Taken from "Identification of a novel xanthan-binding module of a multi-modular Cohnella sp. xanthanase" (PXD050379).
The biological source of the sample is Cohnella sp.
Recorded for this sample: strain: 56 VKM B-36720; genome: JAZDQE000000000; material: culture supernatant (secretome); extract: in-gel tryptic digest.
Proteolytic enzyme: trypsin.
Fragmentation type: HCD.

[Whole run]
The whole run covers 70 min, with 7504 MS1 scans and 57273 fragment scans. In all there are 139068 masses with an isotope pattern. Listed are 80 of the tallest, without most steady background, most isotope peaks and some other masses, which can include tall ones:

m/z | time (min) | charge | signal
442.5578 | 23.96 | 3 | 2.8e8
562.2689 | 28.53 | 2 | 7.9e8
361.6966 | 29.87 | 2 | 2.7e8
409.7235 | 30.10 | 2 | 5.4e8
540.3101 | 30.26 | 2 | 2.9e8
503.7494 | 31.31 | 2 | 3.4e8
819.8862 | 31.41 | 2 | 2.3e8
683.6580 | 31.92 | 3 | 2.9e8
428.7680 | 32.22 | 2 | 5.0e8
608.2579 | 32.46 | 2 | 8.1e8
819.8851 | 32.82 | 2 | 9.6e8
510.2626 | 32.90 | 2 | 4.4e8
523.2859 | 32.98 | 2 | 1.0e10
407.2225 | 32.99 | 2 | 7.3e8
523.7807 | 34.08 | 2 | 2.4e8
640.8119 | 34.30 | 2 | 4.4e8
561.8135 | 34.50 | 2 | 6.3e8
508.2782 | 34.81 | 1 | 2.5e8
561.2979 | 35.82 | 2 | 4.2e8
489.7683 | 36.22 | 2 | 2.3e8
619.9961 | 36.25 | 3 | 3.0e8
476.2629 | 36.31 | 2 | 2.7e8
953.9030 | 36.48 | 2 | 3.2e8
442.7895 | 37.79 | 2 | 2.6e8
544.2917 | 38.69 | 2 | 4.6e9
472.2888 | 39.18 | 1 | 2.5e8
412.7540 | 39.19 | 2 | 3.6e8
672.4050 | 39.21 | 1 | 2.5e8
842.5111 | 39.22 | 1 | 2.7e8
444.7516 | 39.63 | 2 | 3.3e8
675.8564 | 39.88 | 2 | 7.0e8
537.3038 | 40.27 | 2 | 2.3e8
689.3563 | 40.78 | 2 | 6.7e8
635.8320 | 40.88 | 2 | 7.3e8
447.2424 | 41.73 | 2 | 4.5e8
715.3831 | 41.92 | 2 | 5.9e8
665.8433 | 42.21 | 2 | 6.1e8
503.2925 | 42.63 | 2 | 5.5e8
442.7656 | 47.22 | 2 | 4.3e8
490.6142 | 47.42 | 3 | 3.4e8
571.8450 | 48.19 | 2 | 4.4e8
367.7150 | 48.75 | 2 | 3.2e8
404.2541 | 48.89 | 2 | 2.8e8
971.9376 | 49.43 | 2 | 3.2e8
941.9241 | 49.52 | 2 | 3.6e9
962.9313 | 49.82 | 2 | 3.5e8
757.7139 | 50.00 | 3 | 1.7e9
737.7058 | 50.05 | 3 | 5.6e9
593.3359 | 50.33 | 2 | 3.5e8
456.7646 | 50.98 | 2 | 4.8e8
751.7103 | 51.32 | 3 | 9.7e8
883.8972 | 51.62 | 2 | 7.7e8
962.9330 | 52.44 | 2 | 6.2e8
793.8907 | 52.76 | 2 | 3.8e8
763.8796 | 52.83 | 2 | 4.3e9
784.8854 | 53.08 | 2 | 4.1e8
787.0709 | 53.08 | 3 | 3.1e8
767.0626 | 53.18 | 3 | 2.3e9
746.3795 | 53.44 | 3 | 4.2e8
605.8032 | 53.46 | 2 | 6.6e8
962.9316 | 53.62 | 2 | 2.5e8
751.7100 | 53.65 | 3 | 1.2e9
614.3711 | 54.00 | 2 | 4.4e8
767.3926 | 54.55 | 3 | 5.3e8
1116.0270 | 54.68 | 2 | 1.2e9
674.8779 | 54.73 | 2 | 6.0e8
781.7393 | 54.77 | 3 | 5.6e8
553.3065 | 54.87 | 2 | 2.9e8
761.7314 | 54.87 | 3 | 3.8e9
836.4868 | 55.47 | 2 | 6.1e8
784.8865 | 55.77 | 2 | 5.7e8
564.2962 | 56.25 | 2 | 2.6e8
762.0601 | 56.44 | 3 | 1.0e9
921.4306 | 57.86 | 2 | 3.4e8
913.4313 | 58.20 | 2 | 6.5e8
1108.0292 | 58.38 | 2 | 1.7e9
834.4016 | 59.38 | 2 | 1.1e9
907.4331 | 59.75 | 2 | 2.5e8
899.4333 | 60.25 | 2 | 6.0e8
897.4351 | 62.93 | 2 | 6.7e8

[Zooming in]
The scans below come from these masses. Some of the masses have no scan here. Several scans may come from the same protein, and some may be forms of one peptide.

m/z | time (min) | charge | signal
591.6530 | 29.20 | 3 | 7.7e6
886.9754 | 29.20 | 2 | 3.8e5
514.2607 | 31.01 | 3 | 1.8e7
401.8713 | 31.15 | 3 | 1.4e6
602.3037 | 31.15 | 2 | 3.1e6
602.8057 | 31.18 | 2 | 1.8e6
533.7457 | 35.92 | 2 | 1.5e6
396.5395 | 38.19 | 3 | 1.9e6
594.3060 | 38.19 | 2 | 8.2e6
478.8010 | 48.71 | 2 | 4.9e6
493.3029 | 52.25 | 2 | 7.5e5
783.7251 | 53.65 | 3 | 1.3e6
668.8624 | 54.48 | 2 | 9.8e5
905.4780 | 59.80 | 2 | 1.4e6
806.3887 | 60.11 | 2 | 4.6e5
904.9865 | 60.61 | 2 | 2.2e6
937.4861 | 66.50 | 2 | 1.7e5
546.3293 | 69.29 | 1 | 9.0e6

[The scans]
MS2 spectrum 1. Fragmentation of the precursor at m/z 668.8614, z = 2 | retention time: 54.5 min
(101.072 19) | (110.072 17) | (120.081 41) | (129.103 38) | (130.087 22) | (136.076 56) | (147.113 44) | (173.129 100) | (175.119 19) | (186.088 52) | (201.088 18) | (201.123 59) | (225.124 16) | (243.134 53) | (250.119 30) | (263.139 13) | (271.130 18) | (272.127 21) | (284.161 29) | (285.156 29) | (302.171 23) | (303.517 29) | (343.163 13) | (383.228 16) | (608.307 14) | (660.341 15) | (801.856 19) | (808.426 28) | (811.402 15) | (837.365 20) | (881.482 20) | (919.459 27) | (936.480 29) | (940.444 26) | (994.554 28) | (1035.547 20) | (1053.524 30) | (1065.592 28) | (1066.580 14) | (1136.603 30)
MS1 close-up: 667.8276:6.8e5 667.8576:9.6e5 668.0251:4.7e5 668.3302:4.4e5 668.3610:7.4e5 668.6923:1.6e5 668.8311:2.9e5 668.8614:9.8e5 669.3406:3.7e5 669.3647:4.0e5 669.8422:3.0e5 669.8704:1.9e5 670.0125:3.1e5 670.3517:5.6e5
Proposed sequence: SITVQSLADQFK
Posterior probability: 99%
Marked peaks: a2 at 173.129 | b2 at 201.123 | y1 at 147.113 | immonium F at 120.081 | y1-H2O at 129.103 | y10 at 1136.603 | y8 at 936.480 | b3-H2O at 284.161 | y7 at 808.426 | y8-NH3 at 919.459 | b3 at 302.171 | y1-NH3 at 130.087 | y9 at 1035.547 | immonium Q at 101.072 | b4-H2O at 383.228 | prec-NH3++ at 660.341 | y5 at 608.307

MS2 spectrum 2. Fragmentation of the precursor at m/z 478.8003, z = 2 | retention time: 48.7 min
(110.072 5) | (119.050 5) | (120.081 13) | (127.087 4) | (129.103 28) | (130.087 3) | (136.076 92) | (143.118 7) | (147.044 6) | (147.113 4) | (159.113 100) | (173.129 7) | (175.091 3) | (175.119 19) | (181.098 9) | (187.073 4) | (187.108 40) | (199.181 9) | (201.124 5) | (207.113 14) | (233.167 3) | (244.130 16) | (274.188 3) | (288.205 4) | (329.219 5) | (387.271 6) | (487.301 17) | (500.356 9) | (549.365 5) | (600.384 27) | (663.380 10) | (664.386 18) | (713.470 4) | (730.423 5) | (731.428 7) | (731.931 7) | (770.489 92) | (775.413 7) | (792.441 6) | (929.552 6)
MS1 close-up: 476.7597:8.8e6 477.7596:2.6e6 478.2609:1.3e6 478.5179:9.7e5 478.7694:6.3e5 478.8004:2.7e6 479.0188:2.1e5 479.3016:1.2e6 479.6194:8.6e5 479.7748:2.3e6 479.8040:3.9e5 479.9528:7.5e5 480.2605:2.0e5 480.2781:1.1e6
Proposed sequence: SVGLINVVR
Posterior probability: 99%
Marked peaks: a2 at 159.113 | y7 at 770.489 | b2 at 187.108 | y5 at 600.384 | y1 at 175.119 | y4 at 487.301 | b3 at 244.130 | y6 at 713.470 | y2 at 274.188

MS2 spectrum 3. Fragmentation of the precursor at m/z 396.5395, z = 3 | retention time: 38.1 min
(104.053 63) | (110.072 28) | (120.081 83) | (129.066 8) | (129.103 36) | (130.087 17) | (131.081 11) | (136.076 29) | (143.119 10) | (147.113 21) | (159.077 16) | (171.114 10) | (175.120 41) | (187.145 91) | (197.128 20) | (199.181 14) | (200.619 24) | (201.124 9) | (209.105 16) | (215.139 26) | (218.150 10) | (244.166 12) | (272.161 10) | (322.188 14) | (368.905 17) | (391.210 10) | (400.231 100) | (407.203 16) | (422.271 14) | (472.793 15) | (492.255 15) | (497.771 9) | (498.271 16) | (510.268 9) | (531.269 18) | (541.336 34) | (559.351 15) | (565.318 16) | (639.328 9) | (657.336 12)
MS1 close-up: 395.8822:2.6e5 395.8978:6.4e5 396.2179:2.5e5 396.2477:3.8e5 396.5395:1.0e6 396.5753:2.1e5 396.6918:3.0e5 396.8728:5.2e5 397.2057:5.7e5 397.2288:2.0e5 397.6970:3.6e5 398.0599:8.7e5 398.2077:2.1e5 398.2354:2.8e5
Proposed sequence: HAISTFMPQR
Posterior probability: 99%
Marked peaks: y3 at 400.231 | immonium F at 120.081 | immonium M at 104.053 | y1 at 175.120 | immonium H at 110.072 | y3++ at 200.619 | y4 at 531.269 | b2 at 209.105 | b5-H2O at 492.255 | b3 at 322.188 | b6 at 657.336 | b4-H2O at 391.210 | int. AIS at 272.161 | b6-H2O at 639.328 | b5 at 510.268 | int. IS at 201.124

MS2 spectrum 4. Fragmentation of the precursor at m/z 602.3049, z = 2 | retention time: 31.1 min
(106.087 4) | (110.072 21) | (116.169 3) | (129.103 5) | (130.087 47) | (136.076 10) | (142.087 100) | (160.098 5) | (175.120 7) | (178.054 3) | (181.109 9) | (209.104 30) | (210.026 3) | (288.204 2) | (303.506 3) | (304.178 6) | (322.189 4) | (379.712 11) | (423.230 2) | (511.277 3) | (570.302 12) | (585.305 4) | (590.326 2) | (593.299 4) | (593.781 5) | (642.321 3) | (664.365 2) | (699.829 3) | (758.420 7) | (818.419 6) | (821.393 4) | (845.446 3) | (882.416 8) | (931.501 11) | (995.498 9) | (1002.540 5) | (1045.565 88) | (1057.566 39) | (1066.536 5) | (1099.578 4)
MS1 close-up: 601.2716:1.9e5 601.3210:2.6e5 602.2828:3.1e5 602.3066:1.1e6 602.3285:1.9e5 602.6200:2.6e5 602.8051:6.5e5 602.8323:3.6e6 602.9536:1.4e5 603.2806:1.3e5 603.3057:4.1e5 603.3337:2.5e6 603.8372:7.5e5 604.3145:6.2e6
Relative to scan 3, the neutral mass is about 16.00 Da heavier. Shared peaks include scan 3's b2, b3 and y1.
Proposed sequence: HAISTFM[+15.9949]PQR
Posterior probability: 90%
Marked peaks: b2 at 209.104 | immonium H at 110.072 | prec-CH4SO++ at 570.302 | y8-CH4SO at 931.501 | y8 at 995.498 | a2 at 181.109 | y7 at 882.416 | y1 at 175.120 | b3-H2O at 304.178 | y7-CH4SO at 818.419 | y9 at 1066.536 | y9-CH4SO at 1002.540 | b3 at 322.189 | prec-H2O++ at 593.299

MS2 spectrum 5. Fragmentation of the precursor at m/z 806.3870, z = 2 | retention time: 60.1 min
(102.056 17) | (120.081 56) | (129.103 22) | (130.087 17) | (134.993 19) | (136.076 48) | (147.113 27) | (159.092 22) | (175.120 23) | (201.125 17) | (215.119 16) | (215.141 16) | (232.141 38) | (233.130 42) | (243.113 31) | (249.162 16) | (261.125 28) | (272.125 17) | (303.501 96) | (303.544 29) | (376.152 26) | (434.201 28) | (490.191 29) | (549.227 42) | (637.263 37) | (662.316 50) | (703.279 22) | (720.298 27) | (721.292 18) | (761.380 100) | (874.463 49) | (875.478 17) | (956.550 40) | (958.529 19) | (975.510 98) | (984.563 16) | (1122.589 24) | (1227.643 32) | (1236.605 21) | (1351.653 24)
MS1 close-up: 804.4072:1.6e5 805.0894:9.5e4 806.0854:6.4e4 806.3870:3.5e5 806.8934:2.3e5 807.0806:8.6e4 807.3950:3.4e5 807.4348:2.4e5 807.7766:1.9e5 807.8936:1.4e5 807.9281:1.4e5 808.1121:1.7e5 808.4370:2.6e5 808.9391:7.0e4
Proposed sequence: [+42.0106]-AFDNFTIVIDSDGR
Posterior probability: 85%
Marked peaks: y7 at 761.380 | y9 at 975.510 | immonium F at 120.081 | y6 at 662.316 | y8 at 874.463 | y5 at 549.227 | a2 at 233.130 | y2 at 232.141 | b5 at 637.263 | b2-H2O at 243.113 | b4 at 490.191 | y4 at 434.201 | b2 at 261.125 | b6-H2O at 720.298 | b3 at 376.152 | y12 at 1351.653 | y10 at 1122.589 | y1 at 175.120 | b6-NH3 at 721.292 | int. TI at 215.141

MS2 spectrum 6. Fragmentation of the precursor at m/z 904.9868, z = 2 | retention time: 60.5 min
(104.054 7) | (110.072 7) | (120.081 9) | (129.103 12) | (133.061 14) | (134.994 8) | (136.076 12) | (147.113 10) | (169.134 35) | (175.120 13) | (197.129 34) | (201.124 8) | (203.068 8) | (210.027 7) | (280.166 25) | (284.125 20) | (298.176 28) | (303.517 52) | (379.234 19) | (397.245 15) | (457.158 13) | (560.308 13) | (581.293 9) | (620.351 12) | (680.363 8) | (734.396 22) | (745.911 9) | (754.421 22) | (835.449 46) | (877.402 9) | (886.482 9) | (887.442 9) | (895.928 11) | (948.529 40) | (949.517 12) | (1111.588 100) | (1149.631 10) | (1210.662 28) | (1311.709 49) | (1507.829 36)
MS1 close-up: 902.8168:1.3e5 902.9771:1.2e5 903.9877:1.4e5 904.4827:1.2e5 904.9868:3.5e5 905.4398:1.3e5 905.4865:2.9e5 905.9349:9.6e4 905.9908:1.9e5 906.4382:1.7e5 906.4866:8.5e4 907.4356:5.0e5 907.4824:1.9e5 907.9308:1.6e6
Proposed sequence: DSVPVTVYLTNGFQIR
Posterior probability: 99%
Marked peaks: y9 at 1111.588 | y11 at 1311.709 | y7 at 835.449 | y8 at 948.529 | y13 at 1507.829 | int. VP-CO at 169.134 | int. VP at 197.129 | y10 at 1210.662 | int. PVT at 298.176 | int. PVT-H2O at 280.166 | y13++ at 754.421 | y6 at 734.396 | b3-H2O at 284.125 | int. VPVT at 397.245 | int. PVTVY at 560.308 | y1 at 175.120 | y5 at 620.351 | immonium Y at 136.076 | immonium F at 120.081 | y13-NH3++ at 745.911 | b6-H2O at 581.293 | b2 at 203.068 | int. VT at 201.124 | b7-H2O at 680.363

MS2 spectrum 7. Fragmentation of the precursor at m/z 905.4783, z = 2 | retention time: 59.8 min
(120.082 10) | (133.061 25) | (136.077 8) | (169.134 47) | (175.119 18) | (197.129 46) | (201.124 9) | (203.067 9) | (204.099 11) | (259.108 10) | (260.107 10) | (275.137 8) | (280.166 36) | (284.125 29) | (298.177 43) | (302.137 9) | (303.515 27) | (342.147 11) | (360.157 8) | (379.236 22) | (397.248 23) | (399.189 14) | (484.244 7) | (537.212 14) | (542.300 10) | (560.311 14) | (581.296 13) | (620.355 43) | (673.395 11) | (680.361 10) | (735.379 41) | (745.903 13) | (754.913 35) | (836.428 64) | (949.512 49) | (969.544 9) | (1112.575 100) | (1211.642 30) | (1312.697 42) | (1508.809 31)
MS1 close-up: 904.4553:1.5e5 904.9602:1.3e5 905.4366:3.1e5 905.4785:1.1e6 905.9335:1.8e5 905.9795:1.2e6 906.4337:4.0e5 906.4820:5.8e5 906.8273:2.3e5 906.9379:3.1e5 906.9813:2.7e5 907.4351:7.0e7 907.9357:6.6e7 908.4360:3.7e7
Relative to scan 6, this peptide measures about 0.98 Da heavier. The peaks in common include scan 6's b2, y1 and y5. Moved by the same mass: that scan's y6 to 735.379, y7 to 836.428, y8 to 949.512, y9 to 1112.575, y10 to 1211.642.
Proposed sequence: DSVPVTVYLTN[+0.9840]GFQIR
Posterior probability: 99%
Marked peaks: y9 at 1112.575 | y7 at 836.428 | y8 at 949.512 | int. VP-CO at 169.134 | int. VP at 197.129 | y5 at 620.355 | int. PVT at 298.177 | y11 at 1312.697 | y6 at 735.379 | int. PVT-H2O at 280.166 | y13++ at 754.913 | y13 at 1508.809 | y10 at 1211.642 | b3-H2O at 284.125 | int. VPVT at 397.248 | y1 at 175.119 | int. PVTVY at 560.311 | b4 at 399.189 | b6-H2O at 581.296 | y13-H2O++ at 745.903 | int. PVTVYL at 673.395 | b7-H2O at 680.361 | immonium F at 120.082 | b3 at 302.137 | int. VT at 201.124 | b2 at 203.067 | immonium Y at 136.077

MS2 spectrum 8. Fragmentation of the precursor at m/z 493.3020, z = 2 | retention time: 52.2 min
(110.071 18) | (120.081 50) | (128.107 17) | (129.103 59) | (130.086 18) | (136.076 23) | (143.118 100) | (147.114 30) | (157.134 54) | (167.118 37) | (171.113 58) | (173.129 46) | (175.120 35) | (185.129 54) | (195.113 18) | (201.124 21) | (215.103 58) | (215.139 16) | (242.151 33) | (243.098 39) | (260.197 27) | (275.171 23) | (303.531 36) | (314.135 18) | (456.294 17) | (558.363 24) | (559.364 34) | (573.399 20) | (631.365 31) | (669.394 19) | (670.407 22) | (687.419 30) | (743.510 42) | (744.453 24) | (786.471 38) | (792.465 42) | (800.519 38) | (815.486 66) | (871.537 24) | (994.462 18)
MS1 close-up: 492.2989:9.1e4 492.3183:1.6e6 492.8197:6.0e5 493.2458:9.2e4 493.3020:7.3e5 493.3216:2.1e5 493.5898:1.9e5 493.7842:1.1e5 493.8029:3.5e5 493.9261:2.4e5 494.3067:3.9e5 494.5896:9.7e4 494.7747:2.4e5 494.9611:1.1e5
Proposed sequence: AVALLEEIK
Posterior probability: 85%
Marked peaks: a2 at 143.118 | y7 at 815.486 | y1-H2O at 129.103 | b2 at 171.113 | b3 at 242.151 | y5 at 631.365 | y1 at 147.114 | y2 at 260.197 | y6 at 744.453 | y1-NH3 at 130.086

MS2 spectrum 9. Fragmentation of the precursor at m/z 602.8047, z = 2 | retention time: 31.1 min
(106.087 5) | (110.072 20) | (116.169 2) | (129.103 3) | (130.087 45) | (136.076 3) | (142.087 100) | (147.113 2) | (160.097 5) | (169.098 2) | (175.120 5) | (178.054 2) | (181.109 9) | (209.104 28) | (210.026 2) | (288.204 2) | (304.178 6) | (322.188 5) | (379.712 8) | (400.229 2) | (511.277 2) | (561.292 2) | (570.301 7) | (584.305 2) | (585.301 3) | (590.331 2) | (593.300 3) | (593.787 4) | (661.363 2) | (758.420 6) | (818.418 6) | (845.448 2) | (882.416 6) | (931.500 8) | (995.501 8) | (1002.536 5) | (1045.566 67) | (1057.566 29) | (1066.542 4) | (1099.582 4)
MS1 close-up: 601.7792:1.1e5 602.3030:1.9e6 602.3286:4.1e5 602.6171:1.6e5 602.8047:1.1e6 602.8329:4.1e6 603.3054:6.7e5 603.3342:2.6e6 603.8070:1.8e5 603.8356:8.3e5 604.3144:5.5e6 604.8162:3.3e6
Proposed sequence: HAISTFM[+15.9949]PQR selected as M+1
Posterior probability: 99%
Marked peaks: b2 at 209.104 | immonium H at 110.072 | a2 at 181.109 | y8 at 995.501 | y8-CH4SO at 931.500 | prec-CH4SO++ at 570.301 | b3-H2O at 304.178 | y7 at 882.416 | y7-CH4SO at 818.418 | y9-CH4SO at 1002.536 | y1 at 175.120 | b3 at 322.188 | y9 at 1066.542 | prec-NH3++ at 593.787 | prec-H2O++ at 593.300 | y3 at 400.229

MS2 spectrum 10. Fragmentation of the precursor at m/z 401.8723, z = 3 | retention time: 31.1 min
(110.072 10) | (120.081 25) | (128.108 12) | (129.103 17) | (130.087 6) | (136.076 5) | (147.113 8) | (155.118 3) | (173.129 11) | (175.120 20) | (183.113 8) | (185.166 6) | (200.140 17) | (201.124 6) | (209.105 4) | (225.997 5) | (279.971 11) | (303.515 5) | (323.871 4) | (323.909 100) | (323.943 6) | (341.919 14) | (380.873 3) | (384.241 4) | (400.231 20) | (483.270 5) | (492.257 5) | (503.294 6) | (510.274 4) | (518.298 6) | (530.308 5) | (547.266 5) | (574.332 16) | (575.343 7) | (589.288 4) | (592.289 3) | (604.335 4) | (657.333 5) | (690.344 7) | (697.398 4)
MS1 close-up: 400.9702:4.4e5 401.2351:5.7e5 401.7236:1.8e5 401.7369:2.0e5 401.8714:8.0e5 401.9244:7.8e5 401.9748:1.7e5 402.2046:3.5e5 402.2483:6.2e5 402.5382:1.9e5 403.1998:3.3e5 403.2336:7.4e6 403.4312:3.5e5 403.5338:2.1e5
Relative to scan 3, this peptide measures about 16.00 Da heavier. Recurring here: scan 3's b2, b5, b6, y1 and y3. Moved by the same mass: scan 3's y4 to 547.266.
Proposed sequence: HAISTFM[+15.9949]PQR
Posterior probability: 98%
Marked peaks: immonium F at 120.081 | y1 at 175.120 | y3 at 400.231 | immonium H at 110.072 | b6 at 657.333 | y4 at 547.266 | y4-CH4SO at 483.270 | b5-H2O at 492.257 | b2 at 209.105 | b5 at 510.274

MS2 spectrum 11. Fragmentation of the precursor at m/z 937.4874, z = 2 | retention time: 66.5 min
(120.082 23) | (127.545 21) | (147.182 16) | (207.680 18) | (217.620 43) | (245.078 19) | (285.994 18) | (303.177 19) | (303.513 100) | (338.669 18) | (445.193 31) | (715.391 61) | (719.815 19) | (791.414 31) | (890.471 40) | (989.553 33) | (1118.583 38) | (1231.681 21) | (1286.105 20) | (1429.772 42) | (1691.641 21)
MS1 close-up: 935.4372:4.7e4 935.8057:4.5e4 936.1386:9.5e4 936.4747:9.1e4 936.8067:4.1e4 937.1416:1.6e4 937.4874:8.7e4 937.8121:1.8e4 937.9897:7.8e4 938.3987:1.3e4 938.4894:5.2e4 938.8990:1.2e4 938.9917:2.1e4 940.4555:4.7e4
Proposed sequence: VTDEPTLEVVEM[+15.9949]VLAGR
Posterior probability: 90%
Marked peaks: y13++ at 715.391 | y13 at 1429.772 | y8 at 890.471 | y10 at 1118.583 | y9 at 989.553 | b4 at 445.193 | y7 at 791.414 | y11 at 1231.681 | int. DE at 245.078 | y3 at 303.177

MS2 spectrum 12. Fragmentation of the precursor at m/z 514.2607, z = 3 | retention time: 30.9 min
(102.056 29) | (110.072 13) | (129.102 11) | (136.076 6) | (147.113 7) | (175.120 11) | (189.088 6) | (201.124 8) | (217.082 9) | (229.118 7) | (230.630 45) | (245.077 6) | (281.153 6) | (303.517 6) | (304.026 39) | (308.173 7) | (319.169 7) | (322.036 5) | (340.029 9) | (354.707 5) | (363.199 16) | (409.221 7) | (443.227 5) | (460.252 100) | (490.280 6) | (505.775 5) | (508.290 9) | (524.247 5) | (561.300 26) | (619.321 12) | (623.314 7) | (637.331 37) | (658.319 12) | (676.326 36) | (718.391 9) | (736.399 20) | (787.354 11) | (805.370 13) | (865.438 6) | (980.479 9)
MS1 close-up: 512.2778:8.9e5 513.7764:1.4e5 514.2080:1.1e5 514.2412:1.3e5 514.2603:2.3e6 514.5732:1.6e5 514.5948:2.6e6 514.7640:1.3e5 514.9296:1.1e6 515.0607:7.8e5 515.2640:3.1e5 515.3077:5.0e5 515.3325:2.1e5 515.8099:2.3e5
Proposed sequence: TGALFFDIDWAQR selected as M+1
Posterior probability: 30%
Marked peaks: b6 at 637.331 | b6-H2O at 619.321 | y1 at 175.120 | b9 at 980.479 | b8 at 865.438

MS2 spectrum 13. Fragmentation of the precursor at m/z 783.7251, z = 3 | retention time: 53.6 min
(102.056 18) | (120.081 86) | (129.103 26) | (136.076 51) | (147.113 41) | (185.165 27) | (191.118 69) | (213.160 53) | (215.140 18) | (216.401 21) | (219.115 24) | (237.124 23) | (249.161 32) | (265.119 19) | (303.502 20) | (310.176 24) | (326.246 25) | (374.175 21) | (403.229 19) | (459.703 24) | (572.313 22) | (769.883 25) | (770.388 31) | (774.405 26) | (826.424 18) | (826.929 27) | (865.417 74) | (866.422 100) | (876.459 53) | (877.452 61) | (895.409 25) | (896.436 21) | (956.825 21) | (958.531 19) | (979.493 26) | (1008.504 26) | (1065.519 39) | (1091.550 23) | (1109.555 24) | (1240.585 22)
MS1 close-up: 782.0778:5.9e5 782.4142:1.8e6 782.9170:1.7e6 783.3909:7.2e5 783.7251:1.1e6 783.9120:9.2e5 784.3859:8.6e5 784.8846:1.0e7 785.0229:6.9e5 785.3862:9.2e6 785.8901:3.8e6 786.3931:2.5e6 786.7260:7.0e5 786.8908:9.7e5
Proposed sequence: AFDNFTIVIDSDGRQQMVYK selected as M+2
Posterior probability: 50%
Also possible: AFDN[+0.9840]FTIVIDSDGRQQMVYK selected as M+1 (prob. 10%); AFDNFTIVIDSDGRQQ[+0.9840]MVYK selected as M+1 (prob. 5%); AFDNFTIVIDSDGRQ[+0.9840]QMVYK selected as M+1 (prob. 5%)
Marked peaks for the leading candidate: immonium F at 120.081 | a2 at 191.118 | immonium Y at 136.076 | y1 at 147.113 | y13++ iso1 at 770.388 | y14++ iso1 at 826.929 | y1-H2O at 129.103 | int. IVI at 326.246 | y13++ at 769.883 | y2 at 310.176 | b2 at 219.115 | y14++ at 826.424

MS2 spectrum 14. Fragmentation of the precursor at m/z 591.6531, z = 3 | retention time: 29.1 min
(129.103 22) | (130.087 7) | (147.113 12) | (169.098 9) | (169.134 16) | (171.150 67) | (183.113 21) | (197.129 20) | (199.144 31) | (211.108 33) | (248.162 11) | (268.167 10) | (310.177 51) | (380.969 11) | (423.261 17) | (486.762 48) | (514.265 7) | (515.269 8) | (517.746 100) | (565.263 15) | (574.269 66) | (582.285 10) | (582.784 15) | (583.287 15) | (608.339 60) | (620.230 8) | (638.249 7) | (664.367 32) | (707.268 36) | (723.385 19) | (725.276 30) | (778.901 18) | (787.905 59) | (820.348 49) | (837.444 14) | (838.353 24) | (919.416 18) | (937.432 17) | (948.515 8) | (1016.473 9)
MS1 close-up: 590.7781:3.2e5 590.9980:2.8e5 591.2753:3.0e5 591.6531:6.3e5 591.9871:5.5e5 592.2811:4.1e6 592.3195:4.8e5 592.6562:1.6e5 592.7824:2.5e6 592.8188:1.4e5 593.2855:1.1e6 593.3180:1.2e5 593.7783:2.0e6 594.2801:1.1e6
Proposed sequence: VVETEPGIKGNTATGATK
Posterior probability: 90%
Marked peaks: a2 at 171.150 | y13++ at 608.339 | y16++ at 787.905 | b3-H2O at 310.177 | b2 at 199.144 | y1-H2O at 129.103 | y15++ at 723.385 | y16-H2O++ at 778.901 | y17++ at 837.444 | y1 at 147.113 | y2 at 248.162 | int. PGI at 268.167 | y10 at 948.515 | y1-NH3 at 130.087

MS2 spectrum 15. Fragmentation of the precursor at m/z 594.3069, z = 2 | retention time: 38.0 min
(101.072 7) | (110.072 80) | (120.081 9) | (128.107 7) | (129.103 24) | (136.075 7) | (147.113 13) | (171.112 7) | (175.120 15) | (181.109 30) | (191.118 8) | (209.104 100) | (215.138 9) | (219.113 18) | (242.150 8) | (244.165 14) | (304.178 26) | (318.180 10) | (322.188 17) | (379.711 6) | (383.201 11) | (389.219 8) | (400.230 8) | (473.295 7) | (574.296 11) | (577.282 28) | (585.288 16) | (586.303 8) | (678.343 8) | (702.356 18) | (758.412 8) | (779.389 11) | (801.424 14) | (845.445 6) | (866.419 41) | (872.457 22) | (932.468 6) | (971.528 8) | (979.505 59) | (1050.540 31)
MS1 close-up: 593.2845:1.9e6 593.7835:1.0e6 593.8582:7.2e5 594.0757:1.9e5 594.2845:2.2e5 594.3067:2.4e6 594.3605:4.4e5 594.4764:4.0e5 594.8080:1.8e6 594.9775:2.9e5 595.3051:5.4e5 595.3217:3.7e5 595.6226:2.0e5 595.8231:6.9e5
The same neutral mass as scan 3, in a different charge state and at about the same time. The peaks in common include scan 3's b2, b3, y1 and y3.
Proposed sequence: HAISTFMPQR
Posterior probability: 99%
Marked peaks: b2 at 209.104 | immonium H at 110.072 | y8 at 979.505 | y7 at 866.419 | y9 at 1050.540 | a2 at 181.109 | b3-H2O at 304.178 | b3 at 322.188 | y1 at 175.120 | y3-NH3 at 383.201 | y6 at 779.389 | immonium F at 120.081 | y5 at 678.343 | y3 at 400.230 | immonium Q at 101.072

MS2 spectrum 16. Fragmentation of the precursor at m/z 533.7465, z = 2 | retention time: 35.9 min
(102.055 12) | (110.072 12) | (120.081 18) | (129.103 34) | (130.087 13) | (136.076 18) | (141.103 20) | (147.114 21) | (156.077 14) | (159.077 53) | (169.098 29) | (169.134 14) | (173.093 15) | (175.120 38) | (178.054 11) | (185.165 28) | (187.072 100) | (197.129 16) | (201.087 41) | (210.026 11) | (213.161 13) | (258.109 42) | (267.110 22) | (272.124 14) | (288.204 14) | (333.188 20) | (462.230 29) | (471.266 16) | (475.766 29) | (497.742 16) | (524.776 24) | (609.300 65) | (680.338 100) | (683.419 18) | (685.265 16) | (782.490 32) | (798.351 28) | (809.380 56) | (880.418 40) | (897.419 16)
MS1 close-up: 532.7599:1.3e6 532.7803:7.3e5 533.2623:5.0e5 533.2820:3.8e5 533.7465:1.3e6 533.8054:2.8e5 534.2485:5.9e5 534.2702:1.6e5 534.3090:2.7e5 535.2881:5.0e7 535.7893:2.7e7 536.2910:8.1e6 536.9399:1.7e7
Proposed sequence: DAAEAFEASR
Posterior probability: 99%
Marked peaks: y6 at 680.338 | b2 at 187.072 | y5 at 609.300 | y7 at 809.380 | a2 at 159.077 | b3 at 258.109 | int. AE at 201.087 | y8 at 880.418 | y1 at 175.120 | y4 at 462.230 | y3 at 333.188 | immonium F at 120.081 | int. AE-CO at 173.093 | int. AAE at 272.124 | immonium E at 102.055

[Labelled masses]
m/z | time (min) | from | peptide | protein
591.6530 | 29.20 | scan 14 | VVETEPGIKGNTATGATK | efp
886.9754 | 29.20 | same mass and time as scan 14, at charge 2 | VVETEPGIKGNTATGATK | efp
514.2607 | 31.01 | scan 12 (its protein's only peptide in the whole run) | TGALFFDIDWAQR selected as M+1 (only a guess) | Glycerol-3-phosphate dehydrogenase (A0ABT6TGY3), if the peptide is right (rests on one peptide)
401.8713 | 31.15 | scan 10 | HAISTFM[+15.9949]PQR | hfq
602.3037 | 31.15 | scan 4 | HAISTFM[+15.9949]PQR | hfq
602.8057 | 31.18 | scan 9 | HAISTFM[+15.9949]PQR selected as M+1 | hfq
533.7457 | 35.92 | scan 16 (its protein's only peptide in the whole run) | DAAEAFEASR | fabD (rests on one peptide)
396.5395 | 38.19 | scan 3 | HAISTFMPQR | hfq
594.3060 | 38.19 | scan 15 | HAISTFMPQR | hfq
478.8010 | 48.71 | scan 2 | SVGLINVVR | hprK
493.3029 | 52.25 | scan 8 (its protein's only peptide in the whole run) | AVALLEEIK | Dihydrodipicolinate synthase family protein (A0ABT6TJQ9) (rests on one peptide)
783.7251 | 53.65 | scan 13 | AFDNFTIVIDSDGRQQMVYK selected as M+2 (only a guess) | hfq, if the peptide is right
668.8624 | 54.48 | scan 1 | SITVQSLADQFK | hprK
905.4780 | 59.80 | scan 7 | DSVPVTVYLTN[+0.9840]GFQIR | hfq
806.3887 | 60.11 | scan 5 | [+42.0106]-AFDNFTIVIDSDGR | hfq
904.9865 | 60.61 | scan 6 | DSVPVTVYLTNGFQIR | hfq
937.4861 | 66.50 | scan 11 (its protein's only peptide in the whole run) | VTDEPTLEVVEM[+15.9949]VLAGR | argB (rests on one peptide)
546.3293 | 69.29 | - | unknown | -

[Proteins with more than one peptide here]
- Scans 1 and 2: 2 peptides of HPr kinase/phosphorylase (hprK, A0ABT6TS22, Cohnella hashimotonis). These scans cover residues 3-14 and 205-213 of its 304 residues.
- Scans 3, 4, 5, 6, 7, 9, 10 and 15: 3 peptides of RNA-binding protein Hfq (hfq, A0ABT6TFJ4, Cohnella hashimotonis). These scans cover residues 18-33, 38-51 and 58-67 of its 80 residues. Scan 13 may belong here too.